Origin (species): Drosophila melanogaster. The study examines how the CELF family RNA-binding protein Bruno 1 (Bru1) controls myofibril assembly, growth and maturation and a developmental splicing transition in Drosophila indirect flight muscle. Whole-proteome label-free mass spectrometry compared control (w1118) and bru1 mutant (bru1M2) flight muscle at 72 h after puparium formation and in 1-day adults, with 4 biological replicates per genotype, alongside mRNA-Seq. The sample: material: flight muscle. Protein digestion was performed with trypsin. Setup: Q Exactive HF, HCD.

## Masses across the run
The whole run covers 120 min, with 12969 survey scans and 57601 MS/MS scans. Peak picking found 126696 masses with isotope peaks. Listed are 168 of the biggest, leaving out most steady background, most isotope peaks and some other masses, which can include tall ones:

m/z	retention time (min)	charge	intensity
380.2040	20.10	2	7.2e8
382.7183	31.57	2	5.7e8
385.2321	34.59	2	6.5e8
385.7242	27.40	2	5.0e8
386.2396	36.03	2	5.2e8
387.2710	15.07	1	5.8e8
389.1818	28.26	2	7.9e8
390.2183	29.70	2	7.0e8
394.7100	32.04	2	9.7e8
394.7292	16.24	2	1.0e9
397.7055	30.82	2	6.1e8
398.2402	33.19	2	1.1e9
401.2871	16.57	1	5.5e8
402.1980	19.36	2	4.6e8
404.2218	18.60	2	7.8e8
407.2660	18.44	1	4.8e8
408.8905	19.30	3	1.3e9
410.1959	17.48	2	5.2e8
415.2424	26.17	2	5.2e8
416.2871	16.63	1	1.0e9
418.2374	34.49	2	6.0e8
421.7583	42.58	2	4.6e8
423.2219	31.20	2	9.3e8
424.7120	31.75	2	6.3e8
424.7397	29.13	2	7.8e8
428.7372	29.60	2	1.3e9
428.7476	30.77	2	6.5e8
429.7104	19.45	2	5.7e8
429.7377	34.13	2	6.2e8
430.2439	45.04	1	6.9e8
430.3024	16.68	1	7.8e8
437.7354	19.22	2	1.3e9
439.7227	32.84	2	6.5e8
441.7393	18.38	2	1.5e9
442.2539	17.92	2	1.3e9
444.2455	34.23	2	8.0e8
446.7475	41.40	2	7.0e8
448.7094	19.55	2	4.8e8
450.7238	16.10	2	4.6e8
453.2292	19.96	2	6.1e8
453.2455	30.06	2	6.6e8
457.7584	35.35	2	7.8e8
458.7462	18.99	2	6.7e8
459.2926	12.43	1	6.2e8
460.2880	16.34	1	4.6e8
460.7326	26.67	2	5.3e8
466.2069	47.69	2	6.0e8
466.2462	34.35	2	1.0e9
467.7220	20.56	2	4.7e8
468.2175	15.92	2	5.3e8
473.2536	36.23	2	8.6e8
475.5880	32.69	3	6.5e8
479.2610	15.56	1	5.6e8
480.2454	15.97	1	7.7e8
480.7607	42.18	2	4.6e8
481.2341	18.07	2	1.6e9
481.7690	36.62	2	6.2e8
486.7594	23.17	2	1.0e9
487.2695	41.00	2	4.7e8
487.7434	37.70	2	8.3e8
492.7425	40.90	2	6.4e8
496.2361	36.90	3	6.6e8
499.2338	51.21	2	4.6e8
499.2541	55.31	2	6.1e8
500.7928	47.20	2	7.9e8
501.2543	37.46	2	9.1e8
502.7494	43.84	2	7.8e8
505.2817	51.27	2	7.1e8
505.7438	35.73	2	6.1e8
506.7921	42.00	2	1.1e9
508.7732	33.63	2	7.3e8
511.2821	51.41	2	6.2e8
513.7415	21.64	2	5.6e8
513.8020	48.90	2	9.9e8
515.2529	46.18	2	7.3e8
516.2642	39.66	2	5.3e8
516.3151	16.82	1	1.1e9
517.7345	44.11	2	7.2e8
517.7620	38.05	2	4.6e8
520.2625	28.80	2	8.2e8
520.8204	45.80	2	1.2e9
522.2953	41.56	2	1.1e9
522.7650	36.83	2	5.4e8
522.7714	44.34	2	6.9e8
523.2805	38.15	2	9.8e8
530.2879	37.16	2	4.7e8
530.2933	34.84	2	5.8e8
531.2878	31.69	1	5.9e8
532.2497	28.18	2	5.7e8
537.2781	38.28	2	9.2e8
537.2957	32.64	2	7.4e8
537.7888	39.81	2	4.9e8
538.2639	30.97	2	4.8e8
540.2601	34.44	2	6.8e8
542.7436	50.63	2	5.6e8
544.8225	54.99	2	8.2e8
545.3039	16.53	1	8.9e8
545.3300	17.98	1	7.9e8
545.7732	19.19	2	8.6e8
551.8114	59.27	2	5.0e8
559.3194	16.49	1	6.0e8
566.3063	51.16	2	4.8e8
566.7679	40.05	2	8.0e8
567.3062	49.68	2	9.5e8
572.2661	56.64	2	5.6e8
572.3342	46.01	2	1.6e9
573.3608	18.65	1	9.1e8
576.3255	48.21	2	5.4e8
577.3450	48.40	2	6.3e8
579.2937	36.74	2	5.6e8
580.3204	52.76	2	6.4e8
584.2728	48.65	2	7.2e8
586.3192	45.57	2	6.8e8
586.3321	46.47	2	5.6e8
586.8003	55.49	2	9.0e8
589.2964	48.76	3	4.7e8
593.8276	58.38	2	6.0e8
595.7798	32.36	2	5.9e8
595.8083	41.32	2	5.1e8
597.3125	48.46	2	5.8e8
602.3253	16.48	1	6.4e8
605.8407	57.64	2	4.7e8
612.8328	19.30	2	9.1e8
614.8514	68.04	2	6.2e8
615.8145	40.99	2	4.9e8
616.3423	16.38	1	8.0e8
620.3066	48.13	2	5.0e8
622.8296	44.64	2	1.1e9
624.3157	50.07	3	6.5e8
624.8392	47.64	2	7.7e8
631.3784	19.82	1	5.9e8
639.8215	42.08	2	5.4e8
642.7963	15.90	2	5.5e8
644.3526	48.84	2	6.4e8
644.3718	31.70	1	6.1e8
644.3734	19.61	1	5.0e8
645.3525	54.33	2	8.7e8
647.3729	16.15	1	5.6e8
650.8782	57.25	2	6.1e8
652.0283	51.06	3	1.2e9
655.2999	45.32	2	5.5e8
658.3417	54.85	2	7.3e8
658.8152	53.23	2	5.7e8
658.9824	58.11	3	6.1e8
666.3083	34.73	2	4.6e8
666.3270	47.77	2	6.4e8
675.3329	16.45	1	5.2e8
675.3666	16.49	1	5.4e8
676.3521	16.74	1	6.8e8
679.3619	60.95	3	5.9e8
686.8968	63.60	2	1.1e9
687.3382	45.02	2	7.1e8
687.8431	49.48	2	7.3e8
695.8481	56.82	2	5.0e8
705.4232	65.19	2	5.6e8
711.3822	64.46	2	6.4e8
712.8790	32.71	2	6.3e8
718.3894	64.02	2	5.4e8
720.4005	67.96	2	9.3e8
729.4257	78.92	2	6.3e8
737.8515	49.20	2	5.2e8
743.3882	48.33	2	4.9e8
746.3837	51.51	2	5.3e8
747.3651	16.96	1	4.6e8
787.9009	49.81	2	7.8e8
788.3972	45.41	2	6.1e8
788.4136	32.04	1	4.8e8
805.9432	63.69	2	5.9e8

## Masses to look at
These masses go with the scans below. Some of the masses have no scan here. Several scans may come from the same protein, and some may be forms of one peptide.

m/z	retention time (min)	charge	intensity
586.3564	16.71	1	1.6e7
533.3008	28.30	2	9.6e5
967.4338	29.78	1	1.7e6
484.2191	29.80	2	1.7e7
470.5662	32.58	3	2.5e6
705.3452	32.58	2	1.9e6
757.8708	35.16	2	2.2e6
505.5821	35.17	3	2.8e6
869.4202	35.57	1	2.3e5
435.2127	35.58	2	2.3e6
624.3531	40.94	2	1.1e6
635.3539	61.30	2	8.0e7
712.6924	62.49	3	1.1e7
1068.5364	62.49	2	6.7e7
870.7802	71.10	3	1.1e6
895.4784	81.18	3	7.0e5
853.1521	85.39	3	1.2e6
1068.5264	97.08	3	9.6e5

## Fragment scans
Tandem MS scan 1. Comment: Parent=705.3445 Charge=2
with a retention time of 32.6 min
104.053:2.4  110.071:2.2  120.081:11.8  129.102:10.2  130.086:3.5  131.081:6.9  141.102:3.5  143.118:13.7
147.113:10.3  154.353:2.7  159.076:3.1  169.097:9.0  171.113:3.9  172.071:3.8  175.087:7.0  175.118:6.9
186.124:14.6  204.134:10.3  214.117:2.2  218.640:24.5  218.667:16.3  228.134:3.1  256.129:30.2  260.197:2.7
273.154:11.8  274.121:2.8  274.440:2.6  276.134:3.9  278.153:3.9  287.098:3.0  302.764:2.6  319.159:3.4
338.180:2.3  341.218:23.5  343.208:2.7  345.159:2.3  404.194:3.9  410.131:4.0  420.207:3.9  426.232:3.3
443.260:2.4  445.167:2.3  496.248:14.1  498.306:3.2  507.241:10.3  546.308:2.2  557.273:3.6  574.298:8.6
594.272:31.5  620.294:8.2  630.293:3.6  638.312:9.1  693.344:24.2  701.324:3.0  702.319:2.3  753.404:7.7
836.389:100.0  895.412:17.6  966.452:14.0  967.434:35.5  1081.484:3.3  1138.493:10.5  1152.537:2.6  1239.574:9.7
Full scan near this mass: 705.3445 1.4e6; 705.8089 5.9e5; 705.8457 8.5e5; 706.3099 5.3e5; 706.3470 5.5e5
Labelled peaks: 175.118 is y1 +R; 338.180 is y2 +Y; 496.248 is y4 +AS; 836.389 is y7 +PQD; 967.434 is y8 +M; 1152.537 is y9 +K[Carbamidomethyl]; 1239.574 is y10 +S; 620.294 is y10(2+); 171.113 is b2 +AV; 443.260 is b4 +SK[Carbamidomethyl]; 574.298 is b5 +M; 426.232 is b4-NH3; 557.273 is b5-NH3; 143.118 is a2; 546.308 is a5; 404.194 is internal SK[Carbamidomethyl]M; 104.053 is imm(M)
First choice: AVSK[Carbamidomethyl]MPQDASYR
Estimated confidence: 0.90
Protein: NADH dehydrogenase (Ubiquinone) 13 kDa B subunit (ND-13B, Q9VTB4)

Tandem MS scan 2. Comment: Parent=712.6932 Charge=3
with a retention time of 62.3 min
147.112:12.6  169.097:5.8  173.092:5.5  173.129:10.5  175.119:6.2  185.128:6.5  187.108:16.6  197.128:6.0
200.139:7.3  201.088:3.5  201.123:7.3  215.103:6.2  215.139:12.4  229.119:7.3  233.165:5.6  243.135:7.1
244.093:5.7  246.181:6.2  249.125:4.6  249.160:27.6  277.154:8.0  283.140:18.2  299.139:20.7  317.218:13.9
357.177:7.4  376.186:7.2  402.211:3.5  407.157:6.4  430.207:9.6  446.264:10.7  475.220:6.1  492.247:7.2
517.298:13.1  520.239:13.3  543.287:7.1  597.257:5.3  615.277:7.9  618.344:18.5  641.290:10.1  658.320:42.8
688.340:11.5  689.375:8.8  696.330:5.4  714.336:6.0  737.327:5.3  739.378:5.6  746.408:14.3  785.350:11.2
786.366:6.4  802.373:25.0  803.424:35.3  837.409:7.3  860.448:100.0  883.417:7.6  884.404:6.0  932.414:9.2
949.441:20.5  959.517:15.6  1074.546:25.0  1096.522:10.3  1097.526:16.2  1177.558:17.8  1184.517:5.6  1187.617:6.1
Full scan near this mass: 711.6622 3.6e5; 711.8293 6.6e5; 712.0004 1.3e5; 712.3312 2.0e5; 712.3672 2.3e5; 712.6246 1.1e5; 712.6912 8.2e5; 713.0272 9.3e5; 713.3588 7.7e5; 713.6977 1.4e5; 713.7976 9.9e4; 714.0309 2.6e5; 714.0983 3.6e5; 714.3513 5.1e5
Labelled peaks: 147.112 is y1 +K; 246.181 is y2 +V; 317.218 is y3 +A; 446.264 is y4 +E; 517.298 is y5 +A; 618.344 is y6 +T; 689.375 is y7 +A; 746.408 is y8 +G; 803.424 is y9 +G; 402.211 is y9(2+); 860.448 is y10 +G; 959.517 is y11 +V; 1074.546 is y12 +D; 1187.617 is y13 +L; 277.154 is b2 +LY; 520.239 is b5 +GGE; 688.340 is b7 +PA; 802.373 is b8 +N; 949.441 is b9 +F; 1177.558 is b11 +LD; 785.350 is b8-NH3; 932.414 is b9-NH3; 249.160 is a2; 492.247 is a5; 169.097 is internal PA; 173.092 is internal AT; 187.108 is internal DV-CO; 201.088 is internal AE; 201.123 is internal LD-CO; 215.103 is internal DV; 229.119 is internal LD; 244.093 is internal GGE; 283.140 is internal PAN; 376.186 is internal FLD; 407.157 is internal YGGE; 430.207 is internal PANF; 658.320 is internal PANFLD
First choice: LYGGEPANFLDVGGGATAEAVK
Estimated confidence: 0.99
Protein: Succinate--CoA ligase [ADP-forming] subunit beta, mitochondrial (ScsbetaA, Q9VHJ8)

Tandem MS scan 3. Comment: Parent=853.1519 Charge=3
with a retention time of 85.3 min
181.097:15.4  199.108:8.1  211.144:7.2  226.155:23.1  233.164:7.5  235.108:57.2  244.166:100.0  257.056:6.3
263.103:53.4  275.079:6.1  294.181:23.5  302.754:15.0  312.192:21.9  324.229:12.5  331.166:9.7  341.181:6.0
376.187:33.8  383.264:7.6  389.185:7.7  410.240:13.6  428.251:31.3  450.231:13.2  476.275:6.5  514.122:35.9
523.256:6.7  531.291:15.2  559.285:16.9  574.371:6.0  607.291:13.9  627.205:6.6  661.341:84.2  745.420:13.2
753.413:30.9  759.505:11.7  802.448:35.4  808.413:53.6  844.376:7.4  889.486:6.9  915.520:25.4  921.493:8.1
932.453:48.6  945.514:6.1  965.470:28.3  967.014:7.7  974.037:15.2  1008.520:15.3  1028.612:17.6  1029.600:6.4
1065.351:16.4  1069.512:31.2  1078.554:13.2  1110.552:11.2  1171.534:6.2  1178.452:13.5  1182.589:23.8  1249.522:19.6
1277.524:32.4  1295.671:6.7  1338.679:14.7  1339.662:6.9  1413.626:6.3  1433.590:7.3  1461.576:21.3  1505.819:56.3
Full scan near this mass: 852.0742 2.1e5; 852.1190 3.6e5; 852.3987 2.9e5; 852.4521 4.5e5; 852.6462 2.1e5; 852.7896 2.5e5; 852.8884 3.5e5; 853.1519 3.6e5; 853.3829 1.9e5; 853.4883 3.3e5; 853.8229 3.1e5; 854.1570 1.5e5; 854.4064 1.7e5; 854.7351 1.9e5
Labelled peaks: 607.291 is y5; 932.453 is y8 +PID; 1069.512 is y9 +H; 1182.589 is y10 +I; 1295.671 is y11 +I; 1505.819 is y13 +PL; 753.413 is y13(2+); 945.514 is y17(2+); 974.037 is y18(2+) +G
First choice: TVPTLVGLASIPLIIHPIDSMVDR
Estimated confidence: 0.90
Protein: Mitochondrial fission process protein 1 (bs13c01.y1, Q9VX02)

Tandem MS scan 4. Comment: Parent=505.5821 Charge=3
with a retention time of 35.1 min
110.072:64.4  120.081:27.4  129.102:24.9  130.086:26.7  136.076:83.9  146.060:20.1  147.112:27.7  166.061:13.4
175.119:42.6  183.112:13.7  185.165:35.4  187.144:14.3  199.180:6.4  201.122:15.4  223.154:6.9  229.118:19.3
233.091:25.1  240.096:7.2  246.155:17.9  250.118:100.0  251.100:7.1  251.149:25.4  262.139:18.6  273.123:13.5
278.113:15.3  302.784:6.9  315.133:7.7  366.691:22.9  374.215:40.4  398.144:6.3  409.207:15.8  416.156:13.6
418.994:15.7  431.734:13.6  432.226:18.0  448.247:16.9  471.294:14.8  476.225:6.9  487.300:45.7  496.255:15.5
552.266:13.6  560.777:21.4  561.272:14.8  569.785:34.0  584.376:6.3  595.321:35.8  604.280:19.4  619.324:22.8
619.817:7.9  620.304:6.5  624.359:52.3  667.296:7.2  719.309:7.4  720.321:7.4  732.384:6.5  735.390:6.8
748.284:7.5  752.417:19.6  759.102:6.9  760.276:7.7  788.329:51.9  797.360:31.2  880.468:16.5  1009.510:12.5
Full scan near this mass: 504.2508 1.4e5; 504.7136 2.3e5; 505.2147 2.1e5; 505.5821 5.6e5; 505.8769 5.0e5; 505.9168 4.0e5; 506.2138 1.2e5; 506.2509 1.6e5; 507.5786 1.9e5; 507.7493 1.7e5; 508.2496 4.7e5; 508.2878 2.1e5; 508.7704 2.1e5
Labelled peaks: 175.119 is y1 +R; 246.155 is y2 +A; 374.215 is y3 +Q; 487.300 is y4 +L; 624.359 is y5 +H; 752.417 is y6 +Q; 880.468 is y7 +Q; 1009.510 is y8 +E; 569.785 is y9(2+) +E; 619.324 is y10(2+) +V; 278.113 is b2 +NY; 735.390 is y6-NH3; 432.226 is y7-NH3(2+); 496.255 is y8-H2O(2+); 560.777 is y9-H2O(2+); 561.272 is y9-NH3(2+); 250.118 is a2; 201.122 is internal VE-CO; 223.154 is internal HL-CO; 229.118 is internal VE; 251.149 is internal HL; 110.072 is imm(H); 136.076 is imm(Y)
First choice: NYVEEQQHLQAR
Estimated confidence: 0.99
Protein: Ubiquinol-cytochrome c reductase complex assembly factor 5 (sloth1, Q9W3T5)

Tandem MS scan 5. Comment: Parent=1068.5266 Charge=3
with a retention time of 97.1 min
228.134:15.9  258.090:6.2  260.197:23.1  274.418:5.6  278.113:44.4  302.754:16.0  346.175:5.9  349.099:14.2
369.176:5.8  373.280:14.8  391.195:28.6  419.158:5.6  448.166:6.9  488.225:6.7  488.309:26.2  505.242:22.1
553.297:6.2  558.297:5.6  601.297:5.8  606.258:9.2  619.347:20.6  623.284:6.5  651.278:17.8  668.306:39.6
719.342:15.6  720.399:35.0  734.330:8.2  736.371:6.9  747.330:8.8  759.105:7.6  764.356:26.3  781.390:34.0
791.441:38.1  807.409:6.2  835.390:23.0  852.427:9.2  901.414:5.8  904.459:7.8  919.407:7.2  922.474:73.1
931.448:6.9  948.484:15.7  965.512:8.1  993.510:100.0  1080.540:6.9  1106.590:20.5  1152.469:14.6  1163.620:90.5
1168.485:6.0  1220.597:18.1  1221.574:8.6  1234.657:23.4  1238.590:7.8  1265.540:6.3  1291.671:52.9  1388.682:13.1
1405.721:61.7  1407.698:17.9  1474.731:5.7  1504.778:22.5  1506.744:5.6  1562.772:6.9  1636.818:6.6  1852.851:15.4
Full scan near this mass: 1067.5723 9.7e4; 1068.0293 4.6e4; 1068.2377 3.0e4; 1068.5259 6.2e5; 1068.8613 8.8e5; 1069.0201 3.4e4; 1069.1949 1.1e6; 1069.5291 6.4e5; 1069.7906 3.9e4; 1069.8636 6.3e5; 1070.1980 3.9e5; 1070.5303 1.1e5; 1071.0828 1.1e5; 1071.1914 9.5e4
Labelled peaks: 260.197 is y2 +IK; 373.280 is y3 +I; 488.309 is y4 +D; 619.347 is y5 +M; 720.399 is y6 +T; 791.441 is y7 +A; 922.474 is y8 +M; 993.510 is y9 +A; 1106.590 is y10 +L; 1163.620 is y11 +G; 1234.657 is y12 +A; 1291.671 is y13 +G; 1405.721 is y14 +N; 1504.778 is y15 +V; 278.113 is b2 +YN; 391.195 is b3 +L; 505.242 is b4 +N; 668.306 is b5 +Y; 781.390 is b6 +I; 852.427 is b7 +A; 965.512 is b8 +L; 1080.540 is b9 +D; 1238.590 is b11 +GT; 904.459 is y8-H2O; 1388.682 is y14-NH3; 651.278 is b5-NH3; 764.356 is b6-NH3; 835.390 is b7-NH3; 948.484 is b8-NH3; 1220.597 is b11-H2O; 1221.574 is b11-NH3; 228.134 is internal NL; 349.099 is internal GC[Carbamidomethyl]M; 419.158 is internal ATMD; 448.166 is internal GC[Carbamidomethyl]MV
First choice: YNLNYIALDGTIGC[Carbamidomethyl]MVNGAGLAMATMDIIK
Estimated confidence: 0.99
Protein: Succinate--CoA ligase [ADP-forming] subunit beta, mitochondrial (ScsbetaA, Q9VHJ8)

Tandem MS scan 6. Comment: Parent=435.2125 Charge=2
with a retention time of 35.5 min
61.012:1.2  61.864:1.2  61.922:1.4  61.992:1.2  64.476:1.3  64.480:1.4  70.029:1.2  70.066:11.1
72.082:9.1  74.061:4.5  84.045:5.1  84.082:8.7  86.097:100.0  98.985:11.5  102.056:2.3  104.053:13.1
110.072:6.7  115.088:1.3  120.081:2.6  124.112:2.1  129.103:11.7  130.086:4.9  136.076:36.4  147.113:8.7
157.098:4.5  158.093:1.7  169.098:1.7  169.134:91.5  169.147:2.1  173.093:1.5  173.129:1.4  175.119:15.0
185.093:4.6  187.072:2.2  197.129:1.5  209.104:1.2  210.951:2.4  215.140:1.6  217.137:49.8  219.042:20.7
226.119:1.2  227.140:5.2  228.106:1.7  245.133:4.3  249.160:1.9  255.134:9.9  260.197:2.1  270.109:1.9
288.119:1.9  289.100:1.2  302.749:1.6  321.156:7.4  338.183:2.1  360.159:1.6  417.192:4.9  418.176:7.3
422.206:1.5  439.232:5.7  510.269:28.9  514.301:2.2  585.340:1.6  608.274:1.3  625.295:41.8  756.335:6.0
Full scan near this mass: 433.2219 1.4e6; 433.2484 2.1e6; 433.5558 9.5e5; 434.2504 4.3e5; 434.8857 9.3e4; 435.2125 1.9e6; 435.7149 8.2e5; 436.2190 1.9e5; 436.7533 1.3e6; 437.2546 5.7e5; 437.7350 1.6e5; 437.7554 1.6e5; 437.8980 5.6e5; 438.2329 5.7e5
Labelled peaks: 175.119 is y1 +R; 338.183 is y2 +Y; 439.232 is y3 +T; 510.269 is y4 +A; 625.295 is y5 +D; 756.335 is y6 +M; 245.133 is b2 +LM; 360.159 is b3 +D; 158.093 is y1-NH3; 321.156 is y2-NH3; 422.206 is y3-NH3; 608.274 is y5-NH3; 217.137 is a2; 173.093 is internal AT; 187.072 is internal DA; 270.109 is internal DAT-H2O; 288.119 is internal DAT; 74.061 is imm(T); 86.097 is imm(L/I); 104.053 is imm(M); 136.076 is imm(Y)
First choice: LMDATYR
Estimated confidence: 0.99
Protein: Mitochondrial fission process protein 1 (bs13c01.y1, Q9VX02)

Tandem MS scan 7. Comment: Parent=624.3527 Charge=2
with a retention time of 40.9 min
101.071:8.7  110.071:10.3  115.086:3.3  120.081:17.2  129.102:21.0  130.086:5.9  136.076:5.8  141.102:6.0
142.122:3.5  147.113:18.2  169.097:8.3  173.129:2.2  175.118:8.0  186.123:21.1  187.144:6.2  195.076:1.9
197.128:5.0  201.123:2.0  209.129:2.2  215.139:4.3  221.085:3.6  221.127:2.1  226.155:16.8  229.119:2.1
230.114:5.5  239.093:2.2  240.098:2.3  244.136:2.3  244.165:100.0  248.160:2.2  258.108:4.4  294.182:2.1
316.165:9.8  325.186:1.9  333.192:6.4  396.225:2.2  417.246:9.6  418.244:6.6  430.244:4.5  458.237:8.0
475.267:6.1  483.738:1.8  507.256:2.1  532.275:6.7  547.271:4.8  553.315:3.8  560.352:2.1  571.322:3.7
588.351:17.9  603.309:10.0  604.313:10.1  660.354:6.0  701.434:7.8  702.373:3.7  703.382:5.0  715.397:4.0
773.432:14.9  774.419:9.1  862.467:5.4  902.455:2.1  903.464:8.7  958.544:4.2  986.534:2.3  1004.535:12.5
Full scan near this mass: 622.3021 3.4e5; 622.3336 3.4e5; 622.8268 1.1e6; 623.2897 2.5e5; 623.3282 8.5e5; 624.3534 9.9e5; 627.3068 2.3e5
Labelled peaks: 147.113 is y1 +K; 244.165 is y2 +P; 547.271 is y5 +TSD; 660.354 is y6 +I; 773.432 is y7 +I; 553.315 is y9(2+) +FK[Carbamidomethyl]; 475.267 is b4; 588.351 is b5 +I; 701.434 is b6 +I; 1004.535 is b9 +TSD; 129.102 is y1-H2O; 130.086 is y1-NH3; 226.155 is y2-H2O; 458.237 is b4-NH3; 571.322 is b5-NH3; 986.534 is b9-H2O; 115.086 is a2; 560.352 is a5; 187.144 is internal IT-CO; 197.128 is internal IT-H2O; 215.139 is internal IT; 333.192 is internal FK[Carbamidomethyl]; 120.081 is imm(F)
First choice: AAFK[Carbamidomethyl]IITSDPK
Estimated confidence: 0.75
Protein: Succinate--CoA ligase [ADP-forming] subunit beta, mitochondrial (ScsbetaA, Q9VHJ8), if the peptide is right

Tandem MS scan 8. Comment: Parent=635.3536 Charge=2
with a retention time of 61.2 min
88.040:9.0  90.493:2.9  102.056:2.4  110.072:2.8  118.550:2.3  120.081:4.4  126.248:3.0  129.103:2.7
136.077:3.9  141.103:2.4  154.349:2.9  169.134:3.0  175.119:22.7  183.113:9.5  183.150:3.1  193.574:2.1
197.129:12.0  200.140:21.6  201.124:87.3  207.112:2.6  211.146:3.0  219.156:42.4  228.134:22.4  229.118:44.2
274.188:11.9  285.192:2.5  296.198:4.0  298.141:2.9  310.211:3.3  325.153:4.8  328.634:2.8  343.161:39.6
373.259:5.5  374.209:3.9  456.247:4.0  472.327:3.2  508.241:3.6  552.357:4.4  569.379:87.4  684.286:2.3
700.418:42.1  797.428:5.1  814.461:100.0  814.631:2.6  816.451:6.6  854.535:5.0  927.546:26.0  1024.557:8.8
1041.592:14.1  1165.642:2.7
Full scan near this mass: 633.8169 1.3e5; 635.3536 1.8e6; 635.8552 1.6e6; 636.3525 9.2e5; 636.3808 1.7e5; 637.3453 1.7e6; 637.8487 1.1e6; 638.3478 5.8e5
Labelled peaks: 175.119 is y1 +R; 274.188 is y2 +V; 373.259 is y3 +V; 472.327 is y4 +V; 569.379 is y5 +P; 285.192 is y5(2+); 700.418 is y6 +M; 814.461 is y7 +N; 927.546 is y8 +L; 1041.592 is y9 +N; 229.118 is b2 +DL; 343.161 is b3 +N; 456.247 is b4 +L; 552.357 is y5-NH3; 797.428 is y7-NH3; 1024.557 is y9-NH3; 325.153 is b3-H2O; 88.040 is a1; 201.124 is a2; 169.134 is internal PV-CO; 197.129 is internal PV; 200.140 is internal LN-CO; 228.134 is internal LN; 296.198 is internal PVV
First choice: DLNLNMPVVVR
Estimated confidence: 0.99
Protein: Succinate--CoA ligase [ADP-forming] subunit beta, mitochondrial (ScsbetaA, Q9VHJ8)

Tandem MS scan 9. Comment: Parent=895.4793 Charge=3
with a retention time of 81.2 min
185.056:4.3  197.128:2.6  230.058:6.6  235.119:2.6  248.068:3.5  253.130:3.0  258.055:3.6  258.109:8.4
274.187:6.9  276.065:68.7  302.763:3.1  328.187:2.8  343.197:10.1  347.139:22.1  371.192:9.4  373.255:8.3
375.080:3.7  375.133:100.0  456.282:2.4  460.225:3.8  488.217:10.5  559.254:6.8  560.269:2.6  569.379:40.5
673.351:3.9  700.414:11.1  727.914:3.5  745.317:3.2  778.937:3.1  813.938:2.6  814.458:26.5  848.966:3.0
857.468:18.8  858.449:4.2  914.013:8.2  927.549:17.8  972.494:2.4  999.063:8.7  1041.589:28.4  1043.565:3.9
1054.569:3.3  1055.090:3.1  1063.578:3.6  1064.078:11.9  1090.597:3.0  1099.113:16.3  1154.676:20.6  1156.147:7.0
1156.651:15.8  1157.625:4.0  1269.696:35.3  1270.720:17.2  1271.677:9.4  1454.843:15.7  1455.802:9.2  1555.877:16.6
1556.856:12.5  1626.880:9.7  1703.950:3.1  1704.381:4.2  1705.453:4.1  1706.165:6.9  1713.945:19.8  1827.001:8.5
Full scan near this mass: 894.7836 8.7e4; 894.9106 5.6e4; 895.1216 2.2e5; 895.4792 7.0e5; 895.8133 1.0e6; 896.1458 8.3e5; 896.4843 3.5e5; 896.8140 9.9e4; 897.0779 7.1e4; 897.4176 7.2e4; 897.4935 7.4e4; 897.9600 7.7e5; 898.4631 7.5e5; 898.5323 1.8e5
Compared with scan 8, this peptide measures about 1414.72 Da heavier. Recurring here: scan 8's y2, y3, y5, y6, y7, y8 and y9.
Labelled peaks: 274.187 is y2 +VR; 373.255 is y3 +V; 569.379 is y5 +PV; 700.414 is y6 +M; 814.458 is y7 +N; 927.549 is y8 +L; 1041.589 is y9 +N; 1154.676 is y10 +L; 1269.696 is y11 +D; 727.914 is y12(2+) +K[Carbamidomethyl]; 1555.877 is y13 +T; 1626.880 is y14 +A; 813.938 is y14(2+); 1713.945 is y15 +S; 857.468 is y15(2+); 1827.001 is y16 +I; 914.013 is y16(2+); 999.063 is y18(2+) +GI; 1063.578 is y19(2+) +E; 1099.113 is y20(2+) +A; 276.065 is b2 +C[Carbamidomethyl]D; 375.133 is b3 +V; 488.217 is b4 +I; 559.254 is b5 +A; 745.317 is b7 +EG; 848.966 is y15-NH3(2+); 1054.569 is y19-H2O(2+); 1055.090 is y19-NH3(2+); 1090.597 is y20-NH3(2+); 258.055 is b2-H2O; 248.068 is a2; 347.139 is a3; 460.225 is a4; 197.128 is internal PV; 258.109 is internal AEG; 328.187 is internal DVI; 371.192 is internal IAEG
First choice: C[Carbamidomethyl]DVIAEGIISATK[Carbamidomethyl]DLNLNMPVVVR
Estimated confidence: 0.90
Protein: Succinate--CoA ligase [ADP-forming] subunit beta, mitochondrial (ScsbetaA, Q9VHJ8)

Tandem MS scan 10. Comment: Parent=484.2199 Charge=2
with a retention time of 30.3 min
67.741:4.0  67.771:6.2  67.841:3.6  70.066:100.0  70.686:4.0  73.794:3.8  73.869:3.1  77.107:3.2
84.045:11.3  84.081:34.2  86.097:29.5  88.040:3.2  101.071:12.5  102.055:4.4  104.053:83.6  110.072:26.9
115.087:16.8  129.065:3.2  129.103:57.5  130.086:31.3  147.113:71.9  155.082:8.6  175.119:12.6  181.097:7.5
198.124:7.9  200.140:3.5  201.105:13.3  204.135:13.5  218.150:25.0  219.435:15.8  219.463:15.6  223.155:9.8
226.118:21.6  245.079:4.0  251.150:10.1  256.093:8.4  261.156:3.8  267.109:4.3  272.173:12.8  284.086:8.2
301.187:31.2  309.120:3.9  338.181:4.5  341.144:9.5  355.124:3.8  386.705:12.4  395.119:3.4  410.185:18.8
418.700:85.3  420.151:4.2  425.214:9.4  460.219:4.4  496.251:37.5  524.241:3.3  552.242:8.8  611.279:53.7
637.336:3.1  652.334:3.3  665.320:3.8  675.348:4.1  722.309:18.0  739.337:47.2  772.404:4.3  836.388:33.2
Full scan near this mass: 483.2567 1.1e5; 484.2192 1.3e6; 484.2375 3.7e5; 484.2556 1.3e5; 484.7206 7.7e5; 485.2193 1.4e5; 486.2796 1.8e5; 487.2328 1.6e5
Relative to scan 1, the neutral mass is about 442.25 Da lighter. The peaks in common include that scan's y1, y2, y4 and y7.
Labelled peaks: 175.119 is y1 +R; 338.181 is y2 +Y; 425.214 is y3 +S; 496.251 is y4 +A; 611.279 is y5 +D; 739.337 is y6 +Q; 836.388 is y7 +P; 418.700 is y7(2+); 722.309 is y6-NH3; 410.185 is y7-NH3(2+); 201.105 is a2; 198.124 is internal PQ-CO; 226.118 is internal PQ; 341.144 is internal PQD; 70.066 is imm(P); 84.045 is imm(Q-NH3); 88.040 is imm(D); 101.071 is imm(Q); 104.053 is imm(M)
First choice: MPQDASYR
Estimated confidence: 0.99
Protein: NADH dehydrogenase (Ubiquinone) 13 kDa B subunit (ND-13B, Q9VTB4)

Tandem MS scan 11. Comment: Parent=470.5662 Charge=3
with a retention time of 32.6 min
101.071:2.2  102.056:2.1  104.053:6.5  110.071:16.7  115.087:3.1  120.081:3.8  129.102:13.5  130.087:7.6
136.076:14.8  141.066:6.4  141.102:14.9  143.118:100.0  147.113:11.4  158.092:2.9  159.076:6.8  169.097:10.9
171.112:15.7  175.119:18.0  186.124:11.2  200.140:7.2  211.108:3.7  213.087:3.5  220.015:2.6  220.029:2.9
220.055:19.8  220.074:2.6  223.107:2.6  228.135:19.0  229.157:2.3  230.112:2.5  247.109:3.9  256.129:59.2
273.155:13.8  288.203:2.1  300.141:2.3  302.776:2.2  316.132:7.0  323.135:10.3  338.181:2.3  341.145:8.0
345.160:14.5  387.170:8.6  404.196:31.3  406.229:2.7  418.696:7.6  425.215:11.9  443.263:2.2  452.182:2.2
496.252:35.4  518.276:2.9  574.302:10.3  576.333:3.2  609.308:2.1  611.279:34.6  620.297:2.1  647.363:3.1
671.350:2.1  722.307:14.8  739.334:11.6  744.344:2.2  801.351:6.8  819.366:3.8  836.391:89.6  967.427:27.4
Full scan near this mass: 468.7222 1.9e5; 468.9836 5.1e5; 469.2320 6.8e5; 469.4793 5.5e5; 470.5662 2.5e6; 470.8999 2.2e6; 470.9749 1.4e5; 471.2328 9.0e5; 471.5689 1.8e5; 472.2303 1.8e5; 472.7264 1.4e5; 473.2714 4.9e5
Same neutral mass as scan 1, at another charge and at about the same time. Shared peaks include scan 1's b4, b5, y1, y2, y4, y7, y8 and y10(2+).
Labelled peaks: 175.119 is y1 +R; 338.181 is y2 +Y; 425.215 is y3 +S; 496.252 is y4 +A; 611.279 is y5 +D; 739.334 is y6 +Q; 836.391 is y7 +P; 418.696 is y7(2+); 967.427 is y8 +M; 620.297 is y10(2+) +SK[Carbamidomethyl]; 171.112 is b2 +AV; 443.263 is b4 +SK[Carbamidomethyl]; 574.302 is b5 +M; 671.350 is b6 +P; 158.092 is y1-NH3; 722.307 is y6-NH3; 819.366 is y7-NH3; 143.118 is a2; 141.066 is internal AS-H2O; 159.076 is internal AS; 273.155 is internal SK[Carbamidomethyl]; 341.145 is internal PQD; 404.196 is internal SK[Carbamidomethyl]M; 101.071 is imm(Q); 104.053 is imm(M); 136.076 is imm(Y)
First choice: AVSK[Carbamidomethyl]MPQDASYR
Estimated confidence: 0.65
Also possible: [Carbamidomethyl]-AVSKMPQDASYR, probability 0.05
Protein: NADH dehydrogenase (Ubiquinone) 13 kDa B subunit (ND-13B, Q9VTB4), if the peptide is right

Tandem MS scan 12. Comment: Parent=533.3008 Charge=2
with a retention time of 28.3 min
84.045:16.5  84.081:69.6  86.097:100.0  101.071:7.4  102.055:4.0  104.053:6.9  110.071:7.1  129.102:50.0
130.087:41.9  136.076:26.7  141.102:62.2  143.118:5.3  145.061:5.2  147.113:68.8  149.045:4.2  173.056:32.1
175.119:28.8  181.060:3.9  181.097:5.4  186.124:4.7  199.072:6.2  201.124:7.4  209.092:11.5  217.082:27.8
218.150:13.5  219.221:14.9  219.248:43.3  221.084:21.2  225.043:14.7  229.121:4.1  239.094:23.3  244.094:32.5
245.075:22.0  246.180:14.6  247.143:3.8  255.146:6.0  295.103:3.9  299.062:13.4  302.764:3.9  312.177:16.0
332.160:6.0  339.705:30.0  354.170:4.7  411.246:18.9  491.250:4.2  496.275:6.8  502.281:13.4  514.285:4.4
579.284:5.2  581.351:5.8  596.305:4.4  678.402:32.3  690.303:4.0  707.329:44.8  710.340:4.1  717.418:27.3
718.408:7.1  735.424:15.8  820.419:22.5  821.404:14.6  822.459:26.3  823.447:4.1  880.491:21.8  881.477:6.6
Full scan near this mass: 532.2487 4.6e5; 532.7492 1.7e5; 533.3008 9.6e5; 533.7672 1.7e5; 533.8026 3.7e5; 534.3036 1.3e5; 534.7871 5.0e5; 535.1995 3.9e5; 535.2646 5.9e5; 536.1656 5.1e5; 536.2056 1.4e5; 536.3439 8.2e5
Labelled peaks: 147.113 is y1 +K; 246.180 is y2 +V; 717.418 is y6; 880.491 is y7 +Y; 579.284 is b4; 707.329 is b5 +Q; 354.170 is b5(2+); 820.419 is b6 +L; 129.102 is y1-H2O; 130.087 is y1-NH3; 332.160 is b2-NH3; 690.303 is b5-NH3; 84.045 is imm(E-H2O); 84.081 is imm(K-NH3); 86.097 is imm(L/I); 101.071 is imm(Q); 102.055 is imm(E); 136.076 is imm(Y)
First choice: K[Carbamidomethyl]YTEQLVK
Estimated confidence: 0.90
Protein: NADH dehydrogenase (Ubiquinone) 13 kDa B subunit (ND-13B, Q9VTB4)

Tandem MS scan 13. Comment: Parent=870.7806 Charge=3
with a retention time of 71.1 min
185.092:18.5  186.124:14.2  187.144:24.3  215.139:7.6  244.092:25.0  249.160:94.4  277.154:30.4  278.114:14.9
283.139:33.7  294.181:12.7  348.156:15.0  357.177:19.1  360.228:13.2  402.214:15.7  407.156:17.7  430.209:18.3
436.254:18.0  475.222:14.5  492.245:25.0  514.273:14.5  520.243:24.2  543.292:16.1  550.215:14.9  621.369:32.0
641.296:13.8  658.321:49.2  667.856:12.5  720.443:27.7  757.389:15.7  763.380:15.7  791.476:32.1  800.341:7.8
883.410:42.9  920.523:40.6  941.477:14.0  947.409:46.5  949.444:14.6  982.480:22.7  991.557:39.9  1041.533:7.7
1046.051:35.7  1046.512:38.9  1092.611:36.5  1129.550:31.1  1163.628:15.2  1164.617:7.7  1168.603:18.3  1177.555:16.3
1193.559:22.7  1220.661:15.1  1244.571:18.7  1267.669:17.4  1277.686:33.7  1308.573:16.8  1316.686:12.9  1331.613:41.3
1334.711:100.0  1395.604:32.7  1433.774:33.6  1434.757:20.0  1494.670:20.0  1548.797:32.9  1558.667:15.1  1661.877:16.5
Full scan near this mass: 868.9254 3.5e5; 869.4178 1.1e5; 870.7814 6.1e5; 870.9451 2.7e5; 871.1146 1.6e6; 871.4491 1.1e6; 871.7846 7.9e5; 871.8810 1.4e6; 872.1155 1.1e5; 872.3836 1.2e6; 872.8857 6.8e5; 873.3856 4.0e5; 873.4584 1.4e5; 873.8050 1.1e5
Compared with scan 2, the neutral mass is about 474.26 Da heavier. Recurring here: scan 2's b2, b5, b9 and b11. Shifted by that mass: that scan's y1 to 621.369 (y5 here), y2 to 720.443 (y6 here), y3 to 791.476 (y7 here), y4 to 920.523 (y8 here), y5 to 991.557 (y9 here).
Labelled peaks: 294.181 is y2 +FK; 436.254 is y4 +AA; 621.369 is y5 +K[Carbamidomethyl]; 720.443 is y6 +V; 791.476 is y7 +A; 920.523 is y8 +E; 991.557 is y9 +A; 1092.611 is y10 +T; 1163.628 is y11 +A; 1220.661 is y12 +G; 1277.686 is y13 +G; 1334.711 is y14 +G; 667.856 is y14(2+); 1433.774 is y15 +V; 1548.797 is y16 +D; 1661.877 is y17 +L; 1046.051 is y21(2+); 277.154 is b2 +LY; 520.243 is b5 +GGE; 949.444 is b9; 1177.555 is b11 +LD; 1316.686 is y14-H2O; 249.160 is a2; 492.245 is a5; 244.092 is internal GGE; 278.114 is internal YGG; 283.139 is internal PAN; 407.156 is internal YGGE; 430.209 is internal PANF; 543.292 is internal PANFL; 658.321 is internal PANFLD
First choice: LYGGEPANFLDVGGGATAEAVK[Carbamidomethyl]AAFK
Estimated confidence: 0.90
Protein: Succinate--CoA ligase [ADP-forming] subunit beta, mitochondrial (ScsbetaA, Q9VHJ8)

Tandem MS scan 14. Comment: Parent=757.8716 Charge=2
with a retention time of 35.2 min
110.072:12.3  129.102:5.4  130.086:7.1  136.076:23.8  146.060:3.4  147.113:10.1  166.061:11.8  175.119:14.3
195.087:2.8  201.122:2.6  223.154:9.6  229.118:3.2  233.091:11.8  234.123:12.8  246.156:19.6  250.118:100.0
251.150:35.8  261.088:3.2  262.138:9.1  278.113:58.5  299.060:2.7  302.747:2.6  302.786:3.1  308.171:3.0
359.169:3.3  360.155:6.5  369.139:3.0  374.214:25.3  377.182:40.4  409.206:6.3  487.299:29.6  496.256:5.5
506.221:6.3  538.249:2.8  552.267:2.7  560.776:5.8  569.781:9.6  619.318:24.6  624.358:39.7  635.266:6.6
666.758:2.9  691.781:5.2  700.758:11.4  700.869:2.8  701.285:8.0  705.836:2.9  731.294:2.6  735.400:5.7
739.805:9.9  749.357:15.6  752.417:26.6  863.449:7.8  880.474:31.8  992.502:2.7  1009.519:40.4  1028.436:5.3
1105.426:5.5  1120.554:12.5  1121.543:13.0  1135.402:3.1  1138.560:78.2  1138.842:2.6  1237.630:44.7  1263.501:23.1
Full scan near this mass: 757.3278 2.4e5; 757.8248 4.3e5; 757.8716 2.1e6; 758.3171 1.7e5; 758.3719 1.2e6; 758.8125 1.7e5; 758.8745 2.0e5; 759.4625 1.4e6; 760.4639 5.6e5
The same neutral mass as scan 4, in a different charge state and at about the same time. Shared peaks include that scan's y3, y4, y5, y6, y7, y8, y9(2+) and y10(2+).
Labelled peaks: 175.119 is y1 +R; 246.156 is y2 +A; 374.214 is y3 +Q; 487.299 is y4 +L; 624.358 is y5 +H; 752.417 is y6 +Q; 880.474 is y7 +Q; 1009.519 is y8 +E; 1138.560 is y9 +E; 569.781 is y9(2+); 1237.630 is y10 +V; 619.318 is y10(2+); 278.113 is b2 +NY; 377.182 is b3 +V; 506.221 is b4 +E; 635.266 is b5 +E; 1028.436 is b8 +QQH; 863.449 is y7-NH3; 496.256 is y8-H2O(2+); 1120.554 is y9-H2O; 1121.543 is y9-NH3; 560.776 is y9-H2O(2+); 261.088 is b2-NH3; 359.169 is b3-H2O; 360.155 is b3-NH3; 250.118 is a2; 749.357 is p-NH3(2+); 201.122 is internal VE-CO; 223.154 is internal HL-CO; 229.118 is internal VE; 251.150 is internal HL; 110.072 is imm(H); 136.076 is imm(Y)
First choice: NYVEEQQHLQAR
Estimated confidence: 0.99
Protein: Ubiquinol-cytochrome c reductase complex assembly factor 5 (sloth1, Q9W3T5)

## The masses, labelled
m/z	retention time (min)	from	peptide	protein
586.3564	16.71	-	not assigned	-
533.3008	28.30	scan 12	K[Carbamidomethyl]YTEQLVK	ND-13B
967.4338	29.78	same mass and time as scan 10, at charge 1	MPQDASYR	ND-13B
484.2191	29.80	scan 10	MPQDASYR	ND-13B
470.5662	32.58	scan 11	AVSK[Carbamidomethyl]MPQDASYR (uncertain)	ND-13B, if the peptide is right
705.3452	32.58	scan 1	AVSK[Carbamidomethyl]MPQDASYR	ND-13B
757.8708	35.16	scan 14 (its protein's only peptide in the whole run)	NYVEEQQHLQAR	sloth1 (rests on one peptide)
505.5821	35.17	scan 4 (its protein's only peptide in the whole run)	NYVEEQQHLQAR	sloth1 (rests on one peptide)
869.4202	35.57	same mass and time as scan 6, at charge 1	LMDATYR	bs13c01.y1
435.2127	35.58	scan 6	LMDATYR	bs13c01.y1
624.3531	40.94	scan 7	AAFK[Carbamidomethyl]IITSDPK (uncertain)	ScsbetaA, if the peptide is right
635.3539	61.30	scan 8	DLNLNMPVVVR	ScsbetaA
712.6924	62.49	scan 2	LYGGEPANFLDVGGGATAEAVK	ScsbetaA
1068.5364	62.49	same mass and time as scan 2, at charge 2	LYGGEPANFLDVGGGATAEAVK	ScsbetaA
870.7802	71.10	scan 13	LYGGEPANFLDVGGGATAEAVK[Carbamidomethyl]AAFK	ScsbetaA
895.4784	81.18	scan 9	C[Carbamidomethyl]DVIAEGIISATK[Carbamidomethyl]DLNLNMPVVVR	ScsbetaA
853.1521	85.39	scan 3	TVPTLVGLASIPLIIHPIDSMVDR	bs13c01.y1
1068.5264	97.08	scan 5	YNLNYIALDGTIGC[Carbamidomethyl]MVNGAGLAMATMDIIK	ScsbetaA

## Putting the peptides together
- Scans 1, 10 and 12: 3 peptides of NADH dehydrogenase (Ubiquinone) 13 kDa B subunit (ND-13B, Q9VTB4). These scans cover residues 34-53 of its 124 residues. Scan 11 may belong here too.
- Scans 2, 5, 8, 9 and 13: 5 peptides of Succinate--CoA ligase [ADP-forming] subunit beta, mitochondrial (ScsbetaA, Q9VHJ8). These scans cover residues 292-347 and 369-392 of its 502 residues. Scan 7 may belong here too.
- Scans 3 and 6: 2 peptides of Mitochondrial fission process protein 1 (bs13c01.y1, Q9VX02). These scans cover residues 130-160 of its 164 residues.